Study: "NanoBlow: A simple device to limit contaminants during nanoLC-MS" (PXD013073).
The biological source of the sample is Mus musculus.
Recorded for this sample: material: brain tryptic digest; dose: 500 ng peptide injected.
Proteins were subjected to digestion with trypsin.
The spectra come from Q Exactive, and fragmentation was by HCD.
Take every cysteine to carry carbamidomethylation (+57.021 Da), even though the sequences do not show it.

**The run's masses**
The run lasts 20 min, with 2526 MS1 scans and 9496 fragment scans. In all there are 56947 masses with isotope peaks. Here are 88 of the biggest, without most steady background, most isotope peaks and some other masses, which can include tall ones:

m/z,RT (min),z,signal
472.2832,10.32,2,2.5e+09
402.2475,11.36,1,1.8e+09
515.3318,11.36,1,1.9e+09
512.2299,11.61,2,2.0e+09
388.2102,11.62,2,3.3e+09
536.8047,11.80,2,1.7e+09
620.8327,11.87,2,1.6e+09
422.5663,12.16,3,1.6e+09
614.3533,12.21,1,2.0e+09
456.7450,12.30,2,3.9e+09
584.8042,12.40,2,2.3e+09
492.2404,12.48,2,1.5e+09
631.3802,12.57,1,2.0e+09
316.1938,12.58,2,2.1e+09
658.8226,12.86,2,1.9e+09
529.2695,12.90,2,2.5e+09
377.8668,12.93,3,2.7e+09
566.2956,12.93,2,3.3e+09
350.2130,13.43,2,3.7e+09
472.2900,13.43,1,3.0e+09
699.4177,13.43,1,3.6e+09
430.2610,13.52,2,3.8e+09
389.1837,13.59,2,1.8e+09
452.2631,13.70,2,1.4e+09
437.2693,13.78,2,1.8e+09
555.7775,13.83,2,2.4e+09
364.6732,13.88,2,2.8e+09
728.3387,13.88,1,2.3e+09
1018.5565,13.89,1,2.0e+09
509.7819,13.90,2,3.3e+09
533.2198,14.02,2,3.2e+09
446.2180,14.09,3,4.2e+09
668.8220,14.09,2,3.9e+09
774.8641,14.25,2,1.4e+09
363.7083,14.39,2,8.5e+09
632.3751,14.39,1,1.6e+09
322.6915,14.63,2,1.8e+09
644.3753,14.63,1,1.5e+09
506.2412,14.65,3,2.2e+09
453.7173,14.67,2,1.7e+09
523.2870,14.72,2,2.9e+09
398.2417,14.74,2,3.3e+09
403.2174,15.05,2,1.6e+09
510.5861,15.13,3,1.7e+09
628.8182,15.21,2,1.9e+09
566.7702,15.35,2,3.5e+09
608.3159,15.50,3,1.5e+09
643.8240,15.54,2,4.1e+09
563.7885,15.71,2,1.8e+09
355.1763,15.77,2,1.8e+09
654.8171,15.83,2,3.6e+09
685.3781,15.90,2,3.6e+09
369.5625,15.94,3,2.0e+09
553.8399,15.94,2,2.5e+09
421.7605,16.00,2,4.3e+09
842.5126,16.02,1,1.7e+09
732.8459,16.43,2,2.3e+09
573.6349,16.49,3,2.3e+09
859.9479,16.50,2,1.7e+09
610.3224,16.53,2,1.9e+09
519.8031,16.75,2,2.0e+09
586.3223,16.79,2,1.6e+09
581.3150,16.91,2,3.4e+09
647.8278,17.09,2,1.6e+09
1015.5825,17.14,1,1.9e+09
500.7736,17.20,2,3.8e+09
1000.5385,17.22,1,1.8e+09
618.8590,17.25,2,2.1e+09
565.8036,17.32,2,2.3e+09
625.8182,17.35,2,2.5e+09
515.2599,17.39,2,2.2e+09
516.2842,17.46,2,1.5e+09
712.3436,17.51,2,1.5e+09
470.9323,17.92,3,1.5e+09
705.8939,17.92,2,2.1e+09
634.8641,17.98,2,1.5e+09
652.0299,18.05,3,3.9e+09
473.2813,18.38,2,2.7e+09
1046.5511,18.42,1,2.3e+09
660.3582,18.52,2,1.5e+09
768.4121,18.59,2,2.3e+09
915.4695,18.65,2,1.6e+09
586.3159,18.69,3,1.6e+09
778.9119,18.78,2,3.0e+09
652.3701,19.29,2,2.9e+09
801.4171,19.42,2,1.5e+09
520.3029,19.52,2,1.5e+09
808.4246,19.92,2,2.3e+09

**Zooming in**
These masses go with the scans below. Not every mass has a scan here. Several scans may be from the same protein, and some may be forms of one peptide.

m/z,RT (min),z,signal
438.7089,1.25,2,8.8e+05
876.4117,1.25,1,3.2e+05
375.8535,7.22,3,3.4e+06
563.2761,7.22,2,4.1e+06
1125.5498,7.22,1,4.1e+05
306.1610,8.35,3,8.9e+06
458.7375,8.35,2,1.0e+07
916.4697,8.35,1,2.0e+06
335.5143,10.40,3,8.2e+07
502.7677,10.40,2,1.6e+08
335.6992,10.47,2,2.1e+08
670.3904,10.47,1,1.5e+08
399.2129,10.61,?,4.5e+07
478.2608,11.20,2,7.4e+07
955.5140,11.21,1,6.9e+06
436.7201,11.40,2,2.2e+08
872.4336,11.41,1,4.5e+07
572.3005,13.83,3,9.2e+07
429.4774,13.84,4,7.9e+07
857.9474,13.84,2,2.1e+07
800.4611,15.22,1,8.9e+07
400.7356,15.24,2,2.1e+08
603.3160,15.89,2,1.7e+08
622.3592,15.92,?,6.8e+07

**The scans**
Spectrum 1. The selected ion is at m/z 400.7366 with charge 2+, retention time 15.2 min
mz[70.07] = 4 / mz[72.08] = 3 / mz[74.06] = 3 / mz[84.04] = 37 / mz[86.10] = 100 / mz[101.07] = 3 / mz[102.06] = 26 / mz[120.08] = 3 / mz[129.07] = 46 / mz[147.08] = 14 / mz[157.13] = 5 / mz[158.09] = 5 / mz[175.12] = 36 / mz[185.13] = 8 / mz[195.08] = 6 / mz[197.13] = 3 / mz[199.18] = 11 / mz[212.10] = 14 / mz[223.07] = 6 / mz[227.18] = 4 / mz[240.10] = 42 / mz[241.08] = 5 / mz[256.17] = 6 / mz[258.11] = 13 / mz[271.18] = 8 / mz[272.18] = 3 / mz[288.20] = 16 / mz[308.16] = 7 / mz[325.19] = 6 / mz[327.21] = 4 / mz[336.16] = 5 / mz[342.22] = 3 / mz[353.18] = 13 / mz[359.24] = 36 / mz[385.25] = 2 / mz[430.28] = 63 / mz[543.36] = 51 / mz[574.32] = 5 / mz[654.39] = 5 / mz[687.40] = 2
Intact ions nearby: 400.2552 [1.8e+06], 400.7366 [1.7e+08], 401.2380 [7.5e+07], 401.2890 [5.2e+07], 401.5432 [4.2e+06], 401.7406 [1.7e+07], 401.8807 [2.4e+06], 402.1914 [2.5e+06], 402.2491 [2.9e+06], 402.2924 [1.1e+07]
Matched peaks: {"immonium E-H2O": 84.04, "immonium L/I": 86.10, "immonium Q": 101.07, "a1": 102.06, "internal LA-CO": 157.13, "y1-NH3": 158.09, "y1": 175.12, "internal LA": 185.13, "b2-H2O": 240.10, "b2-NH3": 241.08, "internal LAA": 256.17, "b2": 258.11, "y2-NH3": 271.18, "y5++": 272.18, "y2": 288.20, "y3-NH3": 342.22, "b3-H2O": 353.18, "y3": 359.24, "y4": 430.28, "y5": 543.36, "y6-NH3": 654.39}
Putative peptide: EQLAALR [99%]
From: ATPase inhibitor, mitochondrial (Atp5if1, O35143)

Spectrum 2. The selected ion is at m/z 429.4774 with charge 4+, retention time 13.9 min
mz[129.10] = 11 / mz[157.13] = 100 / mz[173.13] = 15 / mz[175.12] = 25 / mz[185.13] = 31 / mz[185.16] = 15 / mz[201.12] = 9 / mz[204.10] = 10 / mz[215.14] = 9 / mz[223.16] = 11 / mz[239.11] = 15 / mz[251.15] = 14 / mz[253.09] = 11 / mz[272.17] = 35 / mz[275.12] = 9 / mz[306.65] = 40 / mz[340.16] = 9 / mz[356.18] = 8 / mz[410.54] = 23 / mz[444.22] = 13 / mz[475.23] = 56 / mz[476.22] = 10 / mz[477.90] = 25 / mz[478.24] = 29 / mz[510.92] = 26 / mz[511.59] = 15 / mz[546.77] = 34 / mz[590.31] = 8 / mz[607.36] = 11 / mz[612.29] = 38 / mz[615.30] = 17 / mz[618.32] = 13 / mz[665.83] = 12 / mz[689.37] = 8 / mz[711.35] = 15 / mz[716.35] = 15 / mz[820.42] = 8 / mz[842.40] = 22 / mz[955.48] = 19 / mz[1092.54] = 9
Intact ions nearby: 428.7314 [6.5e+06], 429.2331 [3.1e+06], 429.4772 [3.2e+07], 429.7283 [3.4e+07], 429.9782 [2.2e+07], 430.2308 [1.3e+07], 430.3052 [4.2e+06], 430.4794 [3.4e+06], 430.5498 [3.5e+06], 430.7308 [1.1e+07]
Matched peaks: {"a2": 157.13, "internal VT-CO": 173.13, "y1": 175.12, "b2": 185.13, "internal VT": 201.12, "internal HL-CO": 223.16, "internal TH": 239.11, "internal HL": 251.15, "internal HH": 275.12, "y5++": 306.65, "internal TTH": 340.16, "y6++": 356.18, "y10+++": 410.54, "y11+++": 444.22, "y4": 475.23, "y12+++": 477.90, "y12+++ isotope": 478.24, "y13+++": 510.92, "y9++": 546.77, "y5": 612.29, "y10++": 615.30, "y11++": 665.83, "y6": 711.35, "y12++": 716.35, "y7": 842.40, "y8": 955.48, "y9": 1092.54}
Putative peptide: ALVTTHHLMVHGNER [99%]
From: Clathrin coat assembly protein AP180 (Snap91, Q61548)

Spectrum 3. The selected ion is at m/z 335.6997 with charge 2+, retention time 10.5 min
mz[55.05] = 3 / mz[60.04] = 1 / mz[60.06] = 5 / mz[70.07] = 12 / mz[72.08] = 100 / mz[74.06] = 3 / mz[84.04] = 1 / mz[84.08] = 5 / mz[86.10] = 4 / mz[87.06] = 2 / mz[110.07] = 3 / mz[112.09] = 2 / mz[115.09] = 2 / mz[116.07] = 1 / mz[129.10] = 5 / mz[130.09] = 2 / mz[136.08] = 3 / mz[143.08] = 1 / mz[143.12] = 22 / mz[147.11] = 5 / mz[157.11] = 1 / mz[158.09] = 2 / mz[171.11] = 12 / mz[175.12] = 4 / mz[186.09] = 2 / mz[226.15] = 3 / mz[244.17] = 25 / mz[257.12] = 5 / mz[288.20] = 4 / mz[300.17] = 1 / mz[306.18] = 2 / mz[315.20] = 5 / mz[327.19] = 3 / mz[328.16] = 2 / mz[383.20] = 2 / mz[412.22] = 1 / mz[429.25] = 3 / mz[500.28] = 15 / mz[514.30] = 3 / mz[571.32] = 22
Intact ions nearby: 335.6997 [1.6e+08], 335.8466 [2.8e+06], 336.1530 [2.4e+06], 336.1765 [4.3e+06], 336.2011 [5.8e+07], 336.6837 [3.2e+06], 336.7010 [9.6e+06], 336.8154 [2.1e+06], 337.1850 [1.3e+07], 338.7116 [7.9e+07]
Matched peaks: {"immonium P": 70.07, "immonium V": 72.08, "immonium K-NH3": 84.08, "immonium N": 87.06, "internal AA-CO": 115.09, "y1-H2O": 129.10, "y1-NH3": 130.09, "internal AA": 143.08, "a2": 143.12, "y1": 147.11, "internal AN-CO": 158.09, "b2": 171.11, "internal AN": 186.09, "y2-H2O": 226.15, "y2": 244.17, "internal AAN": 257.12, "y3": 315.20, "internal AANA": 328.16, "y4-NH3": 412.22, "y4": 429.25, "y5": 500.28, "y6": 571.32}
Putative peptide: VAANAPK [99%]
From: Clathrin heavy chain 1 (Cltc, Q68FD5)

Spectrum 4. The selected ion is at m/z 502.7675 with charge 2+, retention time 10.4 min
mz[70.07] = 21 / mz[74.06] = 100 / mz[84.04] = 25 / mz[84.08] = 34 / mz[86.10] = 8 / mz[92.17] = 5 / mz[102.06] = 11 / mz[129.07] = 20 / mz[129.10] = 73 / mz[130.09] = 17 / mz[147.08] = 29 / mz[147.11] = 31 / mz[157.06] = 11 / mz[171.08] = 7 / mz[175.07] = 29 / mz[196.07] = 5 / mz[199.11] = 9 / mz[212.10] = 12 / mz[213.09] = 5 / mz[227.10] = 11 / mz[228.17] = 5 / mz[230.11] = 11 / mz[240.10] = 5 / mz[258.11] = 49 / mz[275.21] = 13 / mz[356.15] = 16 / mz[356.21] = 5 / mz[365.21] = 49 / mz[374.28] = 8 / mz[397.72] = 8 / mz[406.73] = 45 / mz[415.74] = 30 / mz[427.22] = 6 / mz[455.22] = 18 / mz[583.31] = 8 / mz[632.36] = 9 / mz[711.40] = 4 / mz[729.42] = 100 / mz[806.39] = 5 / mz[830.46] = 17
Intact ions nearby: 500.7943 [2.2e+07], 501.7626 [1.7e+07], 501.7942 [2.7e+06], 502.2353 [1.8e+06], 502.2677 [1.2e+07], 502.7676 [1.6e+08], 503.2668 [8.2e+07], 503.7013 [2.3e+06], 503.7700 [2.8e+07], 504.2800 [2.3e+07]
Matched peaks: {"immonium P": 70.07, "immonium T": 74.06, "immonium E-H2O": 84.04, "immonium K-NH3": 84.08, "immonium E": 102.06, "y1-H2O": 129.10, "y1-NH3": 130.09, "a2": 147.08, "y1": 147.11, "b2-H2O": 157.06, "b2": 175.07, "internal TP": 199.11, "internal PE": 227.10, "internal VK": 228.17, "b3-H2O": 258.11, "y2": 275.21, "internal PEE": 356.15, "y6-H2O++": 356.21, "y6++": 365.21, "y3": 374.28, "y7-H2O++": 406.73, "y7++": 415.74, "internal PEEV": 455.22, "internal PEEVK": 583.31, "y5": 632.36, "y6-H2O": 711.40, "y6": 729.42, "y7": 830.46}
Putative peptide: SSTPEEVKK [99%]
From: Cofilin-1 (Cfl1, P18760)

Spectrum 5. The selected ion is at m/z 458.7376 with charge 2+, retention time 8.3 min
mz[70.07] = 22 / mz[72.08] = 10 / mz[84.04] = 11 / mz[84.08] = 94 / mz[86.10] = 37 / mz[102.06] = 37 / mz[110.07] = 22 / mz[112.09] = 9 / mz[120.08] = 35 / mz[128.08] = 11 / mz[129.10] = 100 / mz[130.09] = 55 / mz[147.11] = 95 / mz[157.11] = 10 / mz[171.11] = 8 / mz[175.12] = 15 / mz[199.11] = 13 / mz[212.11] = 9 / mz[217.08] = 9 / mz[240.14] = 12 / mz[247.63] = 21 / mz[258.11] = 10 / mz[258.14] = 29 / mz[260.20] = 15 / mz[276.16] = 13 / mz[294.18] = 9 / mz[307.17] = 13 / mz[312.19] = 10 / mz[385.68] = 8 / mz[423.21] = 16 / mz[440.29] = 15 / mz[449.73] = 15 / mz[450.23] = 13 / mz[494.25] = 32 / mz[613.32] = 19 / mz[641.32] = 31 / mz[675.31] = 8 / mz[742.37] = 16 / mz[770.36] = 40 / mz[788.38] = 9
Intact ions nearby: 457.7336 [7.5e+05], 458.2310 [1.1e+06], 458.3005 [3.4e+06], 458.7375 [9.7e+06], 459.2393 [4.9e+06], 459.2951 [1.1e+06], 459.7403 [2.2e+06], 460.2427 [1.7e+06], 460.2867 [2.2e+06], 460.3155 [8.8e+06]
Matched peaks: {"immonium E-H2O": 84.04, "immonium K-NH3": 84.08, "immonium E": 102.06, "immonium H": 110.07, "immonium R-NH3": 112.09, "immonium F": 120.08, "y1-H2O": 129.10, "y1-NH3": 130.09, "y1": 147.11, "b4++": 247.63, "y2-H2O": 258.14, "y2": 276.16, "b6++": 385.68, "b3": 423.21, "precursor-H2O++": 449.73, "precursor-NH3++": 450.23, "b4": 494.25, "a5": 613.32, "b5": 641.32, "y6-H2O": 742.37, "b6": 770.36}
Putative peptide: RHEAFEK [90%]
From: Spectrin beta chain, non-erythrocytic 1 (Sptbn1, Q62261) (or a close relative)

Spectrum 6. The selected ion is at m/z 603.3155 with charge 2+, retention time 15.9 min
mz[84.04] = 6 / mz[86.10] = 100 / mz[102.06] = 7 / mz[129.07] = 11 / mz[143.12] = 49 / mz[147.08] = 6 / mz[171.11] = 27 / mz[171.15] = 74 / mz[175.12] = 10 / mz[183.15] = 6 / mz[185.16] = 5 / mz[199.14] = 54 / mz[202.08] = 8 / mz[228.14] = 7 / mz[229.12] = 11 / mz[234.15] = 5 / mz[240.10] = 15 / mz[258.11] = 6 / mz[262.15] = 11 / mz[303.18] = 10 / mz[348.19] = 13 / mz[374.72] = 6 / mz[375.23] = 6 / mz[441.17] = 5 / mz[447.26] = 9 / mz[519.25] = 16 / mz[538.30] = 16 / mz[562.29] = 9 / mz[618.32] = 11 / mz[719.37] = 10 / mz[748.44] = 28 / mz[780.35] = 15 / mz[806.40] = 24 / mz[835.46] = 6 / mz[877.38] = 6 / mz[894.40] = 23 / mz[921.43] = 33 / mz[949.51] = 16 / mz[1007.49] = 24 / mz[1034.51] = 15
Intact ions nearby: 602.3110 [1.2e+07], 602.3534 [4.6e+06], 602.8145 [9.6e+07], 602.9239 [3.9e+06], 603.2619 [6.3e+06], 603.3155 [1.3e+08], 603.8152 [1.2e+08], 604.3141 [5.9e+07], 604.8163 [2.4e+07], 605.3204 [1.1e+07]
Matched peaks: {"immonium L/I": 86.10, "a2": 171.15, "b2": 199.14, "internal NS": 202.08, "internal LN": 228.14, "y2": 234.15, "y3": 348.19, "y4": 447.26, "y5": 562.29, "y7": 780.35, "y8-NH3": 877.38, "y8": 894.40, "y9": 1007.49}
Putative peptide: VVLNSMDVNSK [99%]
From: Tyrosine-protein phosphatase non-receptor type substrate 1 (Sirpa, P97797)

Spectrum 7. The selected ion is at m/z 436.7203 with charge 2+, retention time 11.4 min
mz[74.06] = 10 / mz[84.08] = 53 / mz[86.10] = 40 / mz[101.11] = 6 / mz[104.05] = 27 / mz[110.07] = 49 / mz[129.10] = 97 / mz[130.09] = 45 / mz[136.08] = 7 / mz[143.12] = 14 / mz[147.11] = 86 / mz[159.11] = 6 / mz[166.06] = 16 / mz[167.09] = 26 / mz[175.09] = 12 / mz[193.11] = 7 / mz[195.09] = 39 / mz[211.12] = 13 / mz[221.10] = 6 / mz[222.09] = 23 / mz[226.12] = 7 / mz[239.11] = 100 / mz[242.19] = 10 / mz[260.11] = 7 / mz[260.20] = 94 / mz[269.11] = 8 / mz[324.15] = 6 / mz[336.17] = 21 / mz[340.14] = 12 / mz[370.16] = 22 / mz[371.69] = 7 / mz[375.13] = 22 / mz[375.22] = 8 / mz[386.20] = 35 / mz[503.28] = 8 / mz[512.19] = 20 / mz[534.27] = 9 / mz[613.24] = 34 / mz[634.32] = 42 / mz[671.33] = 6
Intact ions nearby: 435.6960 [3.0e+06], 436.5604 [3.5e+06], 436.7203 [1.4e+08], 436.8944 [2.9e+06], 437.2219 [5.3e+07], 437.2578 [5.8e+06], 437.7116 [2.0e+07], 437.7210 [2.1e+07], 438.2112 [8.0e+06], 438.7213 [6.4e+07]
Matched peaks: {"a1": 74.06, "immonium K-NH3": 84.08, "immonium L/I": 86.10, "immonium K": 101.11, "immonium M": 104.05, "immonium H": 110.07, "y1-H2O": 129.10, "y1-NH3": 130.09, "y1": 147.11, "a2": 211.12, "b2-H2O": 221.10, "b2": 239.11, "y2-H2O": 242.19, "internal MQ": 260.11, "y2": 260.20, "internal HM": 269.11, "b3": 370.16, "internal MQD": 375.13, "y3": 375.22, "y6++": 386.20, "y4": 503.28, "internal HMQD": 512.19, "b5": 613.24, "y5": 634.32}
Putative peptide: THMQDLK [99%]
From: Septin-7 (Septin7, O55131) (or a close relative)

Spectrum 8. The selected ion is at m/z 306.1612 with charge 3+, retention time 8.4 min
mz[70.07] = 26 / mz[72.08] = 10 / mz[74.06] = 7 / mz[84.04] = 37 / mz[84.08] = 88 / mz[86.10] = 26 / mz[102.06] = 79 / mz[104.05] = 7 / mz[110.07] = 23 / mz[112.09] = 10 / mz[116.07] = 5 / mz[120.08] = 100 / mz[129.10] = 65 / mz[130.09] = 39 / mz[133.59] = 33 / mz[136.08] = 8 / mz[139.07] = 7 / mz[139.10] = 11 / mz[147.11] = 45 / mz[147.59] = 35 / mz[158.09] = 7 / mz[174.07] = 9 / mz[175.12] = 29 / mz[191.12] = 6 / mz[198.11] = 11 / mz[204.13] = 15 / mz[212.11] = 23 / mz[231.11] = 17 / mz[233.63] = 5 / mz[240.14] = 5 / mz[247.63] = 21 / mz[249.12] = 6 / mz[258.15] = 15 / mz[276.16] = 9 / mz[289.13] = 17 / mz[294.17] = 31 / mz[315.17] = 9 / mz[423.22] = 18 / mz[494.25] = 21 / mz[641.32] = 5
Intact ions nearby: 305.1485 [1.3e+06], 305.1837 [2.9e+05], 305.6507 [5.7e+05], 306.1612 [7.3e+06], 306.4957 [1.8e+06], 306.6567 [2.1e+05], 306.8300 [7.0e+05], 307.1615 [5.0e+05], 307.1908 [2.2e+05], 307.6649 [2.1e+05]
The same neutral mass as scan 5, in a different charge state and at about the same time. Shared peaks include that scan's b4, b4++, b5, y1 and y2.
Matched peaks: {"y1++": 74.06, "immonium E-H2O": 84.04, "immonium K-NH3": 84.08, "immonium E": 102.06, "immonium H": 110.07, "immonium R-NH3": 112.09, "immonium F": 120.08, "y1-H2O": 129.10, "y1-NH3": 130.09, "b2-NH3++": 139.07, "y1": 147.11, "b2++": 147.59, "b3++": 212.11, "b4++": 247.63, "y2-H2O": 258.15, "y2": 276.16, "b2": 294.17, "b4": 494.25, "b5": 641.32}
Putative peptide: RHEAFEK [99%]
From: Spectrin beta chain, non-erythrocytic 1 (Sptbn1, Q62261) (or a close relative)

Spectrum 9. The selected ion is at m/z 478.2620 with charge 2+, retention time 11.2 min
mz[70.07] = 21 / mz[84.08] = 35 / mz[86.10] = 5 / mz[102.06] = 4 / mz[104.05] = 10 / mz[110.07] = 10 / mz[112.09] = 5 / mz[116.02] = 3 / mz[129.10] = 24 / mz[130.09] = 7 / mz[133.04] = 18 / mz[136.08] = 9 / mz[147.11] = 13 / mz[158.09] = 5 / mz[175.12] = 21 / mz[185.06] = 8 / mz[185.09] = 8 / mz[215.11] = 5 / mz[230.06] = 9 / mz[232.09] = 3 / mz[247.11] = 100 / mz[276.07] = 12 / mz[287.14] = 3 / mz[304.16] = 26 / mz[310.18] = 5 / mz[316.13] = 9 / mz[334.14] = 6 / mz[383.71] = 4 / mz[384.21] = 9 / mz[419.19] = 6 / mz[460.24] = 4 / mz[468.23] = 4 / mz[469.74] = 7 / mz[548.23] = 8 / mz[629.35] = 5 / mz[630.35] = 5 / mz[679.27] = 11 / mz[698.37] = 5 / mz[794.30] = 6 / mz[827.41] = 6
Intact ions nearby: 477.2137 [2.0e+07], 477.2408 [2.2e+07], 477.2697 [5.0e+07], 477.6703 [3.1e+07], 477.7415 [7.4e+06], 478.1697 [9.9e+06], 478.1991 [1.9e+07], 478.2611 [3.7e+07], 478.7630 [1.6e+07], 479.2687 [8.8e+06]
Matched peaks: {"immonium K-NH3": 84.08, "immonium L/I": 86.10, "immonium E": 102.06, "y1-H2O": 129.10, "y1-NH3": 130.09, "immonium Y": 136.08, "y1": 147.11, "y2": 310.18, "precursor-NH3++": 469.74, "y6": 698.37, "y7": 827.41}
Putative peptide: KETSSLYK [90%]
From: Protein NipSnap homolog 2 (Nipsnap2, O55126)
Probably co-isolated: CDMEDER/2 at m/z 477.67, with y1 175.12, b2 276.07, y2 304.16, y3 419.19, y4 548.23, y5 679.27, y6 794.30

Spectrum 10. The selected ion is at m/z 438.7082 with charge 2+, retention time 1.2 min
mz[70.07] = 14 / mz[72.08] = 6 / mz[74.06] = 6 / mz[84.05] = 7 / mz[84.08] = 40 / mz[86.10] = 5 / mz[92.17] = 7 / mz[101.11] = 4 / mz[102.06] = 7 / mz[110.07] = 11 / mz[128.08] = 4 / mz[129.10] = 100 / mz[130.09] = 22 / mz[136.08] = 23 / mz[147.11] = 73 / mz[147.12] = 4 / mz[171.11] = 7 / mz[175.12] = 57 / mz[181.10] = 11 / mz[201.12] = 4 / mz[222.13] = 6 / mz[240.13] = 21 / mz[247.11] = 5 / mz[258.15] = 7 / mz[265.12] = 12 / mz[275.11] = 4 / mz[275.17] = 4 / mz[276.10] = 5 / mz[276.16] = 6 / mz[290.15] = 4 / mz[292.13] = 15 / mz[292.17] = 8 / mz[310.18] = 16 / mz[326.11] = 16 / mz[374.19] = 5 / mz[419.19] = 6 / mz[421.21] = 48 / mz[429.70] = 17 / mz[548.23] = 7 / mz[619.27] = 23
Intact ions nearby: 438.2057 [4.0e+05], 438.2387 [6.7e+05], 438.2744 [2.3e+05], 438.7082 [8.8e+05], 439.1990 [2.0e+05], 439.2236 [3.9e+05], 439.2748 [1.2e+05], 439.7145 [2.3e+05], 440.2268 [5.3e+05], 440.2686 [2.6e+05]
Matched peaks: {"immonium E-H2O": 84.05, "immonium K-NH3": 84.08, "immonium K": 101.11, "a1": 102.06, "y1": 175.12, "b2-H2O": 240.13, "b2": 258.15, "y2": 290.15, "y3": 419.19, "precursor-H2O++": 429.70, "y4": 548.23, "y5": 619.27}
Putative peptide: EKAEEDR [99%]
From: ATPase inhibitor, mitochondrial (Atp5if1, O35143)

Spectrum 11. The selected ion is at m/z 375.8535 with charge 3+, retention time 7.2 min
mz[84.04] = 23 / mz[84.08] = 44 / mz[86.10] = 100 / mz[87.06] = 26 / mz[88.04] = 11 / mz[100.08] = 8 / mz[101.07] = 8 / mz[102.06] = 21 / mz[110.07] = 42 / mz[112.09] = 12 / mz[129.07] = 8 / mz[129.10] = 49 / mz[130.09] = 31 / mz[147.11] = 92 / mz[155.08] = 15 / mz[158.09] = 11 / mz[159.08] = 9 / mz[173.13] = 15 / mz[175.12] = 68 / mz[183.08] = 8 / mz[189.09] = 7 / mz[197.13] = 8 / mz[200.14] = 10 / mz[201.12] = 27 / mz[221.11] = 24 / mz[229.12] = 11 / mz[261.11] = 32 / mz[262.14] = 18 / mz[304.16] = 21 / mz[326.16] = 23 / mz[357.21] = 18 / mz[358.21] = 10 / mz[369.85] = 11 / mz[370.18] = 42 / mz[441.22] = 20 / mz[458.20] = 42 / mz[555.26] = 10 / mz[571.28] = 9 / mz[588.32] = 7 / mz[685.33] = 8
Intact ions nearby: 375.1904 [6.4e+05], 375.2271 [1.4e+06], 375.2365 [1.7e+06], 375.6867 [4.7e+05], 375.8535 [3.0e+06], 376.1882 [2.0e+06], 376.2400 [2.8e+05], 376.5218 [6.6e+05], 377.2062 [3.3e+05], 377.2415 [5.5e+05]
Matched peaks: {"immonium E-H2O": 84.04, "immonium L/I": 86.10, "immonium N": 87.06, "immonium D": 88.04, "a1": 102.06, "immonium H": 110.07, "immonium R-NH3": 112.09, "y1-NH3": 158.09, "y1": 175.12, "internal DI-CO": 201.12, "y3++": 221.11, "internal DI": 229.12, "y2": 304.16, "y5-NH3++": 326.16, "precursor-H2O+++": 369.85, "precursor-NH3+++": 370.18, "y3": 441.22, "b4": 458.20, "y4": 555.26, "b5": 571.28, "b6": 685.33}
Putative peptide: ERGDINHER [99%]
From: Sodium/potassium-transporting ATPase subunit beta-1 (Atp1b1, P14094)

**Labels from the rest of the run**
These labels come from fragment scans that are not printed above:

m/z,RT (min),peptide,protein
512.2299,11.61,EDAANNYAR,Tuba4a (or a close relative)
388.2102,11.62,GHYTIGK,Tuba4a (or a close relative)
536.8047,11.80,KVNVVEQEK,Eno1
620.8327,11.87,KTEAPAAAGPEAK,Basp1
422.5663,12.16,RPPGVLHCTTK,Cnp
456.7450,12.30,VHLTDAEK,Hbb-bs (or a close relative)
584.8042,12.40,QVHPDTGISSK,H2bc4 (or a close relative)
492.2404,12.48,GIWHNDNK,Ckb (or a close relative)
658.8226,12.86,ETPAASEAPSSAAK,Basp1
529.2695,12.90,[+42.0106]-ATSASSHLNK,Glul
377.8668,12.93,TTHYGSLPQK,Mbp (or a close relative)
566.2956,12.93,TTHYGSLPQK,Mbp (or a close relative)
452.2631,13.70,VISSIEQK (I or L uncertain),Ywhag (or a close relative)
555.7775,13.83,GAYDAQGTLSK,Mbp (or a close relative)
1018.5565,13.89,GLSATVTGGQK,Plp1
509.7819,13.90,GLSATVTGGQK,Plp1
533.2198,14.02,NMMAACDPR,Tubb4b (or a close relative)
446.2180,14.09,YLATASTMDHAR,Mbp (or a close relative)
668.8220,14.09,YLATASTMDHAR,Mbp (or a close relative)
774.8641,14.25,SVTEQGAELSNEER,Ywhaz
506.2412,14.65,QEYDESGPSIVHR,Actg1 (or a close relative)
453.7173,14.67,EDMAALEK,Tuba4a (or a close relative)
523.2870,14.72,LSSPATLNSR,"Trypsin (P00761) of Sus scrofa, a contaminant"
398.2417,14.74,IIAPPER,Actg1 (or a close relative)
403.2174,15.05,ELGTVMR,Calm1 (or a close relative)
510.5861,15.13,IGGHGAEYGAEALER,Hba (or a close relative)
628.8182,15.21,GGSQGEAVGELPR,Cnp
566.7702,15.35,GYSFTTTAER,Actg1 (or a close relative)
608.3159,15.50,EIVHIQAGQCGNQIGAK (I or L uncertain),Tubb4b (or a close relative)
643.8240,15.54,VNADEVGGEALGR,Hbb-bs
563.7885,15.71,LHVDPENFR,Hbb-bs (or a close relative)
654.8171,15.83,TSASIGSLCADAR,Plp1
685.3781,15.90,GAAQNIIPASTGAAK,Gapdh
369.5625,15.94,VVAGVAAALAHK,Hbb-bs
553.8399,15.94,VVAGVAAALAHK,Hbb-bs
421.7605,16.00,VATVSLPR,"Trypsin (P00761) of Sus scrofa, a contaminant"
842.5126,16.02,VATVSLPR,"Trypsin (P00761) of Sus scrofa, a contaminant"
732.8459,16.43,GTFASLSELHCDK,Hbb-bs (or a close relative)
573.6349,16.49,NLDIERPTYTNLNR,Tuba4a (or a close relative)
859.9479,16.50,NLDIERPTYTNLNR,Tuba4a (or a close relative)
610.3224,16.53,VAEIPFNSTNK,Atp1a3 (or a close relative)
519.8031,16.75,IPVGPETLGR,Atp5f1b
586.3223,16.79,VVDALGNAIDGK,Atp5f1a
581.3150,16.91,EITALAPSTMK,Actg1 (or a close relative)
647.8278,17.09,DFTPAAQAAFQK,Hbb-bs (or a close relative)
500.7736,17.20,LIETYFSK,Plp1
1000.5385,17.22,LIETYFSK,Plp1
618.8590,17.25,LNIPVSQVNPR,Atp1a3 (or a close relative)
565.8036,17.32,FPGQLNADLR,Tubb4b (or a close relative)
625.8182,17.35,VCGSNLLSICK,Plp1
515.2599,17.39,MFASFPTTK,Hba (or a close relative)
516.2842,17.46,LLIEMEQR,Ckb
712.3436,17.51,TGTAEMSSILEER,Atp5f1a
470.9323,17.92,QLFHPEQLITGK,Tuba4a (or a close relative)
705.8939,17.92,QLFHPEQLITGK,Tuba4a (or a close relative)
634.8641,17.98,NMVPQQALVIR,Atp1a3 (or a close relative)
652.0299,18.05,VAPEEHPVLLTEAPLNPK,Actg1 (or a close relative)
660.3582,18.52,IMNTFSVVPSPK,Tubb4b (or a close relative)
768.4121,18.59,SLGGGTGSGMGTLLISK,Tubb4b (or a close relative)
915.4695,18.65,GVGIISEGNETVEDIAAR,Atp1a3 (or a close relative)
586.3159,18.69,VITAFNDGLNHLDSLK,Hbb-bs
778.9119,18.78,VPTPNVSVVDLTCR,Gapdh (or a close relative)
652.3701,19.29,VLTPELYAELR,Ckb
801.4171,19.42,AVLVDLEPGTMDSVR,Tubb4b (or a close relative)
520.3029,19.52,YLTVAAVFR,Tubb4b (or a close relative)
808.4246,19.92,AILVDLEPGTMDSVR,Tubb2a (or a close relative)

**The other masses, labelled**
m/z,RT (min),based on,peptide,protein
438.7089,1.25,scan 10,EKAEEDR,Atp5if1
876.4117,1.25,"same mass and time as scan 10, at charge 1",EKAEEDR,Atp5if1
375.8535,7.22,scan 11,ERGDINHER,Atp1b1
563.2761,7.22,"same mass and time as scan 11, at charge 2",ERGDINHER,Atp1b1
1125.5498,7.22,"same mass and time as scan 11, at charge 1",ERGDINHER,Atp1b1
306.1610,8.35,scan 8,RHEAFEK,Sptbn1 (or a close relative)
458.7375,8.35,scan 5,RHEAFEK,Sptbn1 (or a close relative)
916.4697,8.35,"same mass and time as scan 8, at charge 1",RHEAFEK,Sptbn1 (or a close relative)
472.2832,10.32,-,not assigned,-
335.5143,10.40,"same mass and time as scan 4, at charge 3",SSTPEEVKK,Cfl1
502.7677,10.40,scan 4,SSTPEEVKK,Cfl1
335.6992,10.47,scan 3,VAANAPK,Cltc
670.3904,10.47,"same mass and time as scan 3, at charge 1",VAANAPK,Cltc
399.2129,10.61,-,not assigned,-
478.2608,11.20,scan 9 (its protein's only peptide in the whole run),KETSSLYK,Nipsnap2 (rests on one peptide)
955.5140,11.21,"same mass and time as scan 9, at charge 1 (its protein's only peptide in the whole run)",KETSSLYK,Nipsnap2 (rests on one peptide)
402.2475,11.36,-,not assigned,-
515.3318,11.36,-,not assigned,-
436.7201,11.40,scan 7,THMQDLK,Septin7 (or a close relative)
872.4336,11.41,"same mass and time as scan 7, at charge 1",THMQDLK,Septin7 (or a close relative)
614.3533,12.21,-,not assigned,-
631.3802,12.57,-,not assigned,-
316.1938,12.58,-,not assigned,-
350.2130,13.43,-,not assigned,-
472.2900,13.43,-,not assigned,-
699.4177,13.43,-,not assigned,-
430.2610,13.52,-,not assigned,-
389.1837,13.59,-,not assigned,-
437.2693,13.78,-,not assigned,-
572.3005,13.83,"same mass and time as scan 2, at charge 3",ALVTTHHLMVHGNER,Snap91
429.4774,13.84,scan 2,ALVTTHHLMVHGNER,Snap91
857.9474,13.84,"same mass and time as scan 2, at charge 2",ALVTTHHLMVHGNER,Snap91
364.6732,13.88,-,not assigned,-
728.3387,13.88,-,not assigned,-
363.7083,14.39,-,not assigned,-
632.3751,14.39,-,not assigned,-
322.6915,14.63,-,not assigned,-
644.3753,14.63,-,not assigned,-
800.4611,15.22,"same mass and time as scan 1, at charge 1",EQLAALR,Atp5if1
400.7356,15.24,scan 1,EQLAALR,Atp5if1
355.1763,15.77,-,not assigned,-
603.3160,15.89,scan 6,VVLNSMDVNSK,Sirpa
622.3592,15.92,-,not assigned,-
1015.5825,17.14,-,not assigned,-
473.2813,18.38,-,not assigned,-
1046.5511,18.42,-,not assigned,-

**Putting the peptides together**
- Scans 1 and 10: 2 peptides of ATPase inhibitor, mitochondrial (Atp5if1, O35143). These scans cover residues 51-57 and 65-71 of its 106 residues.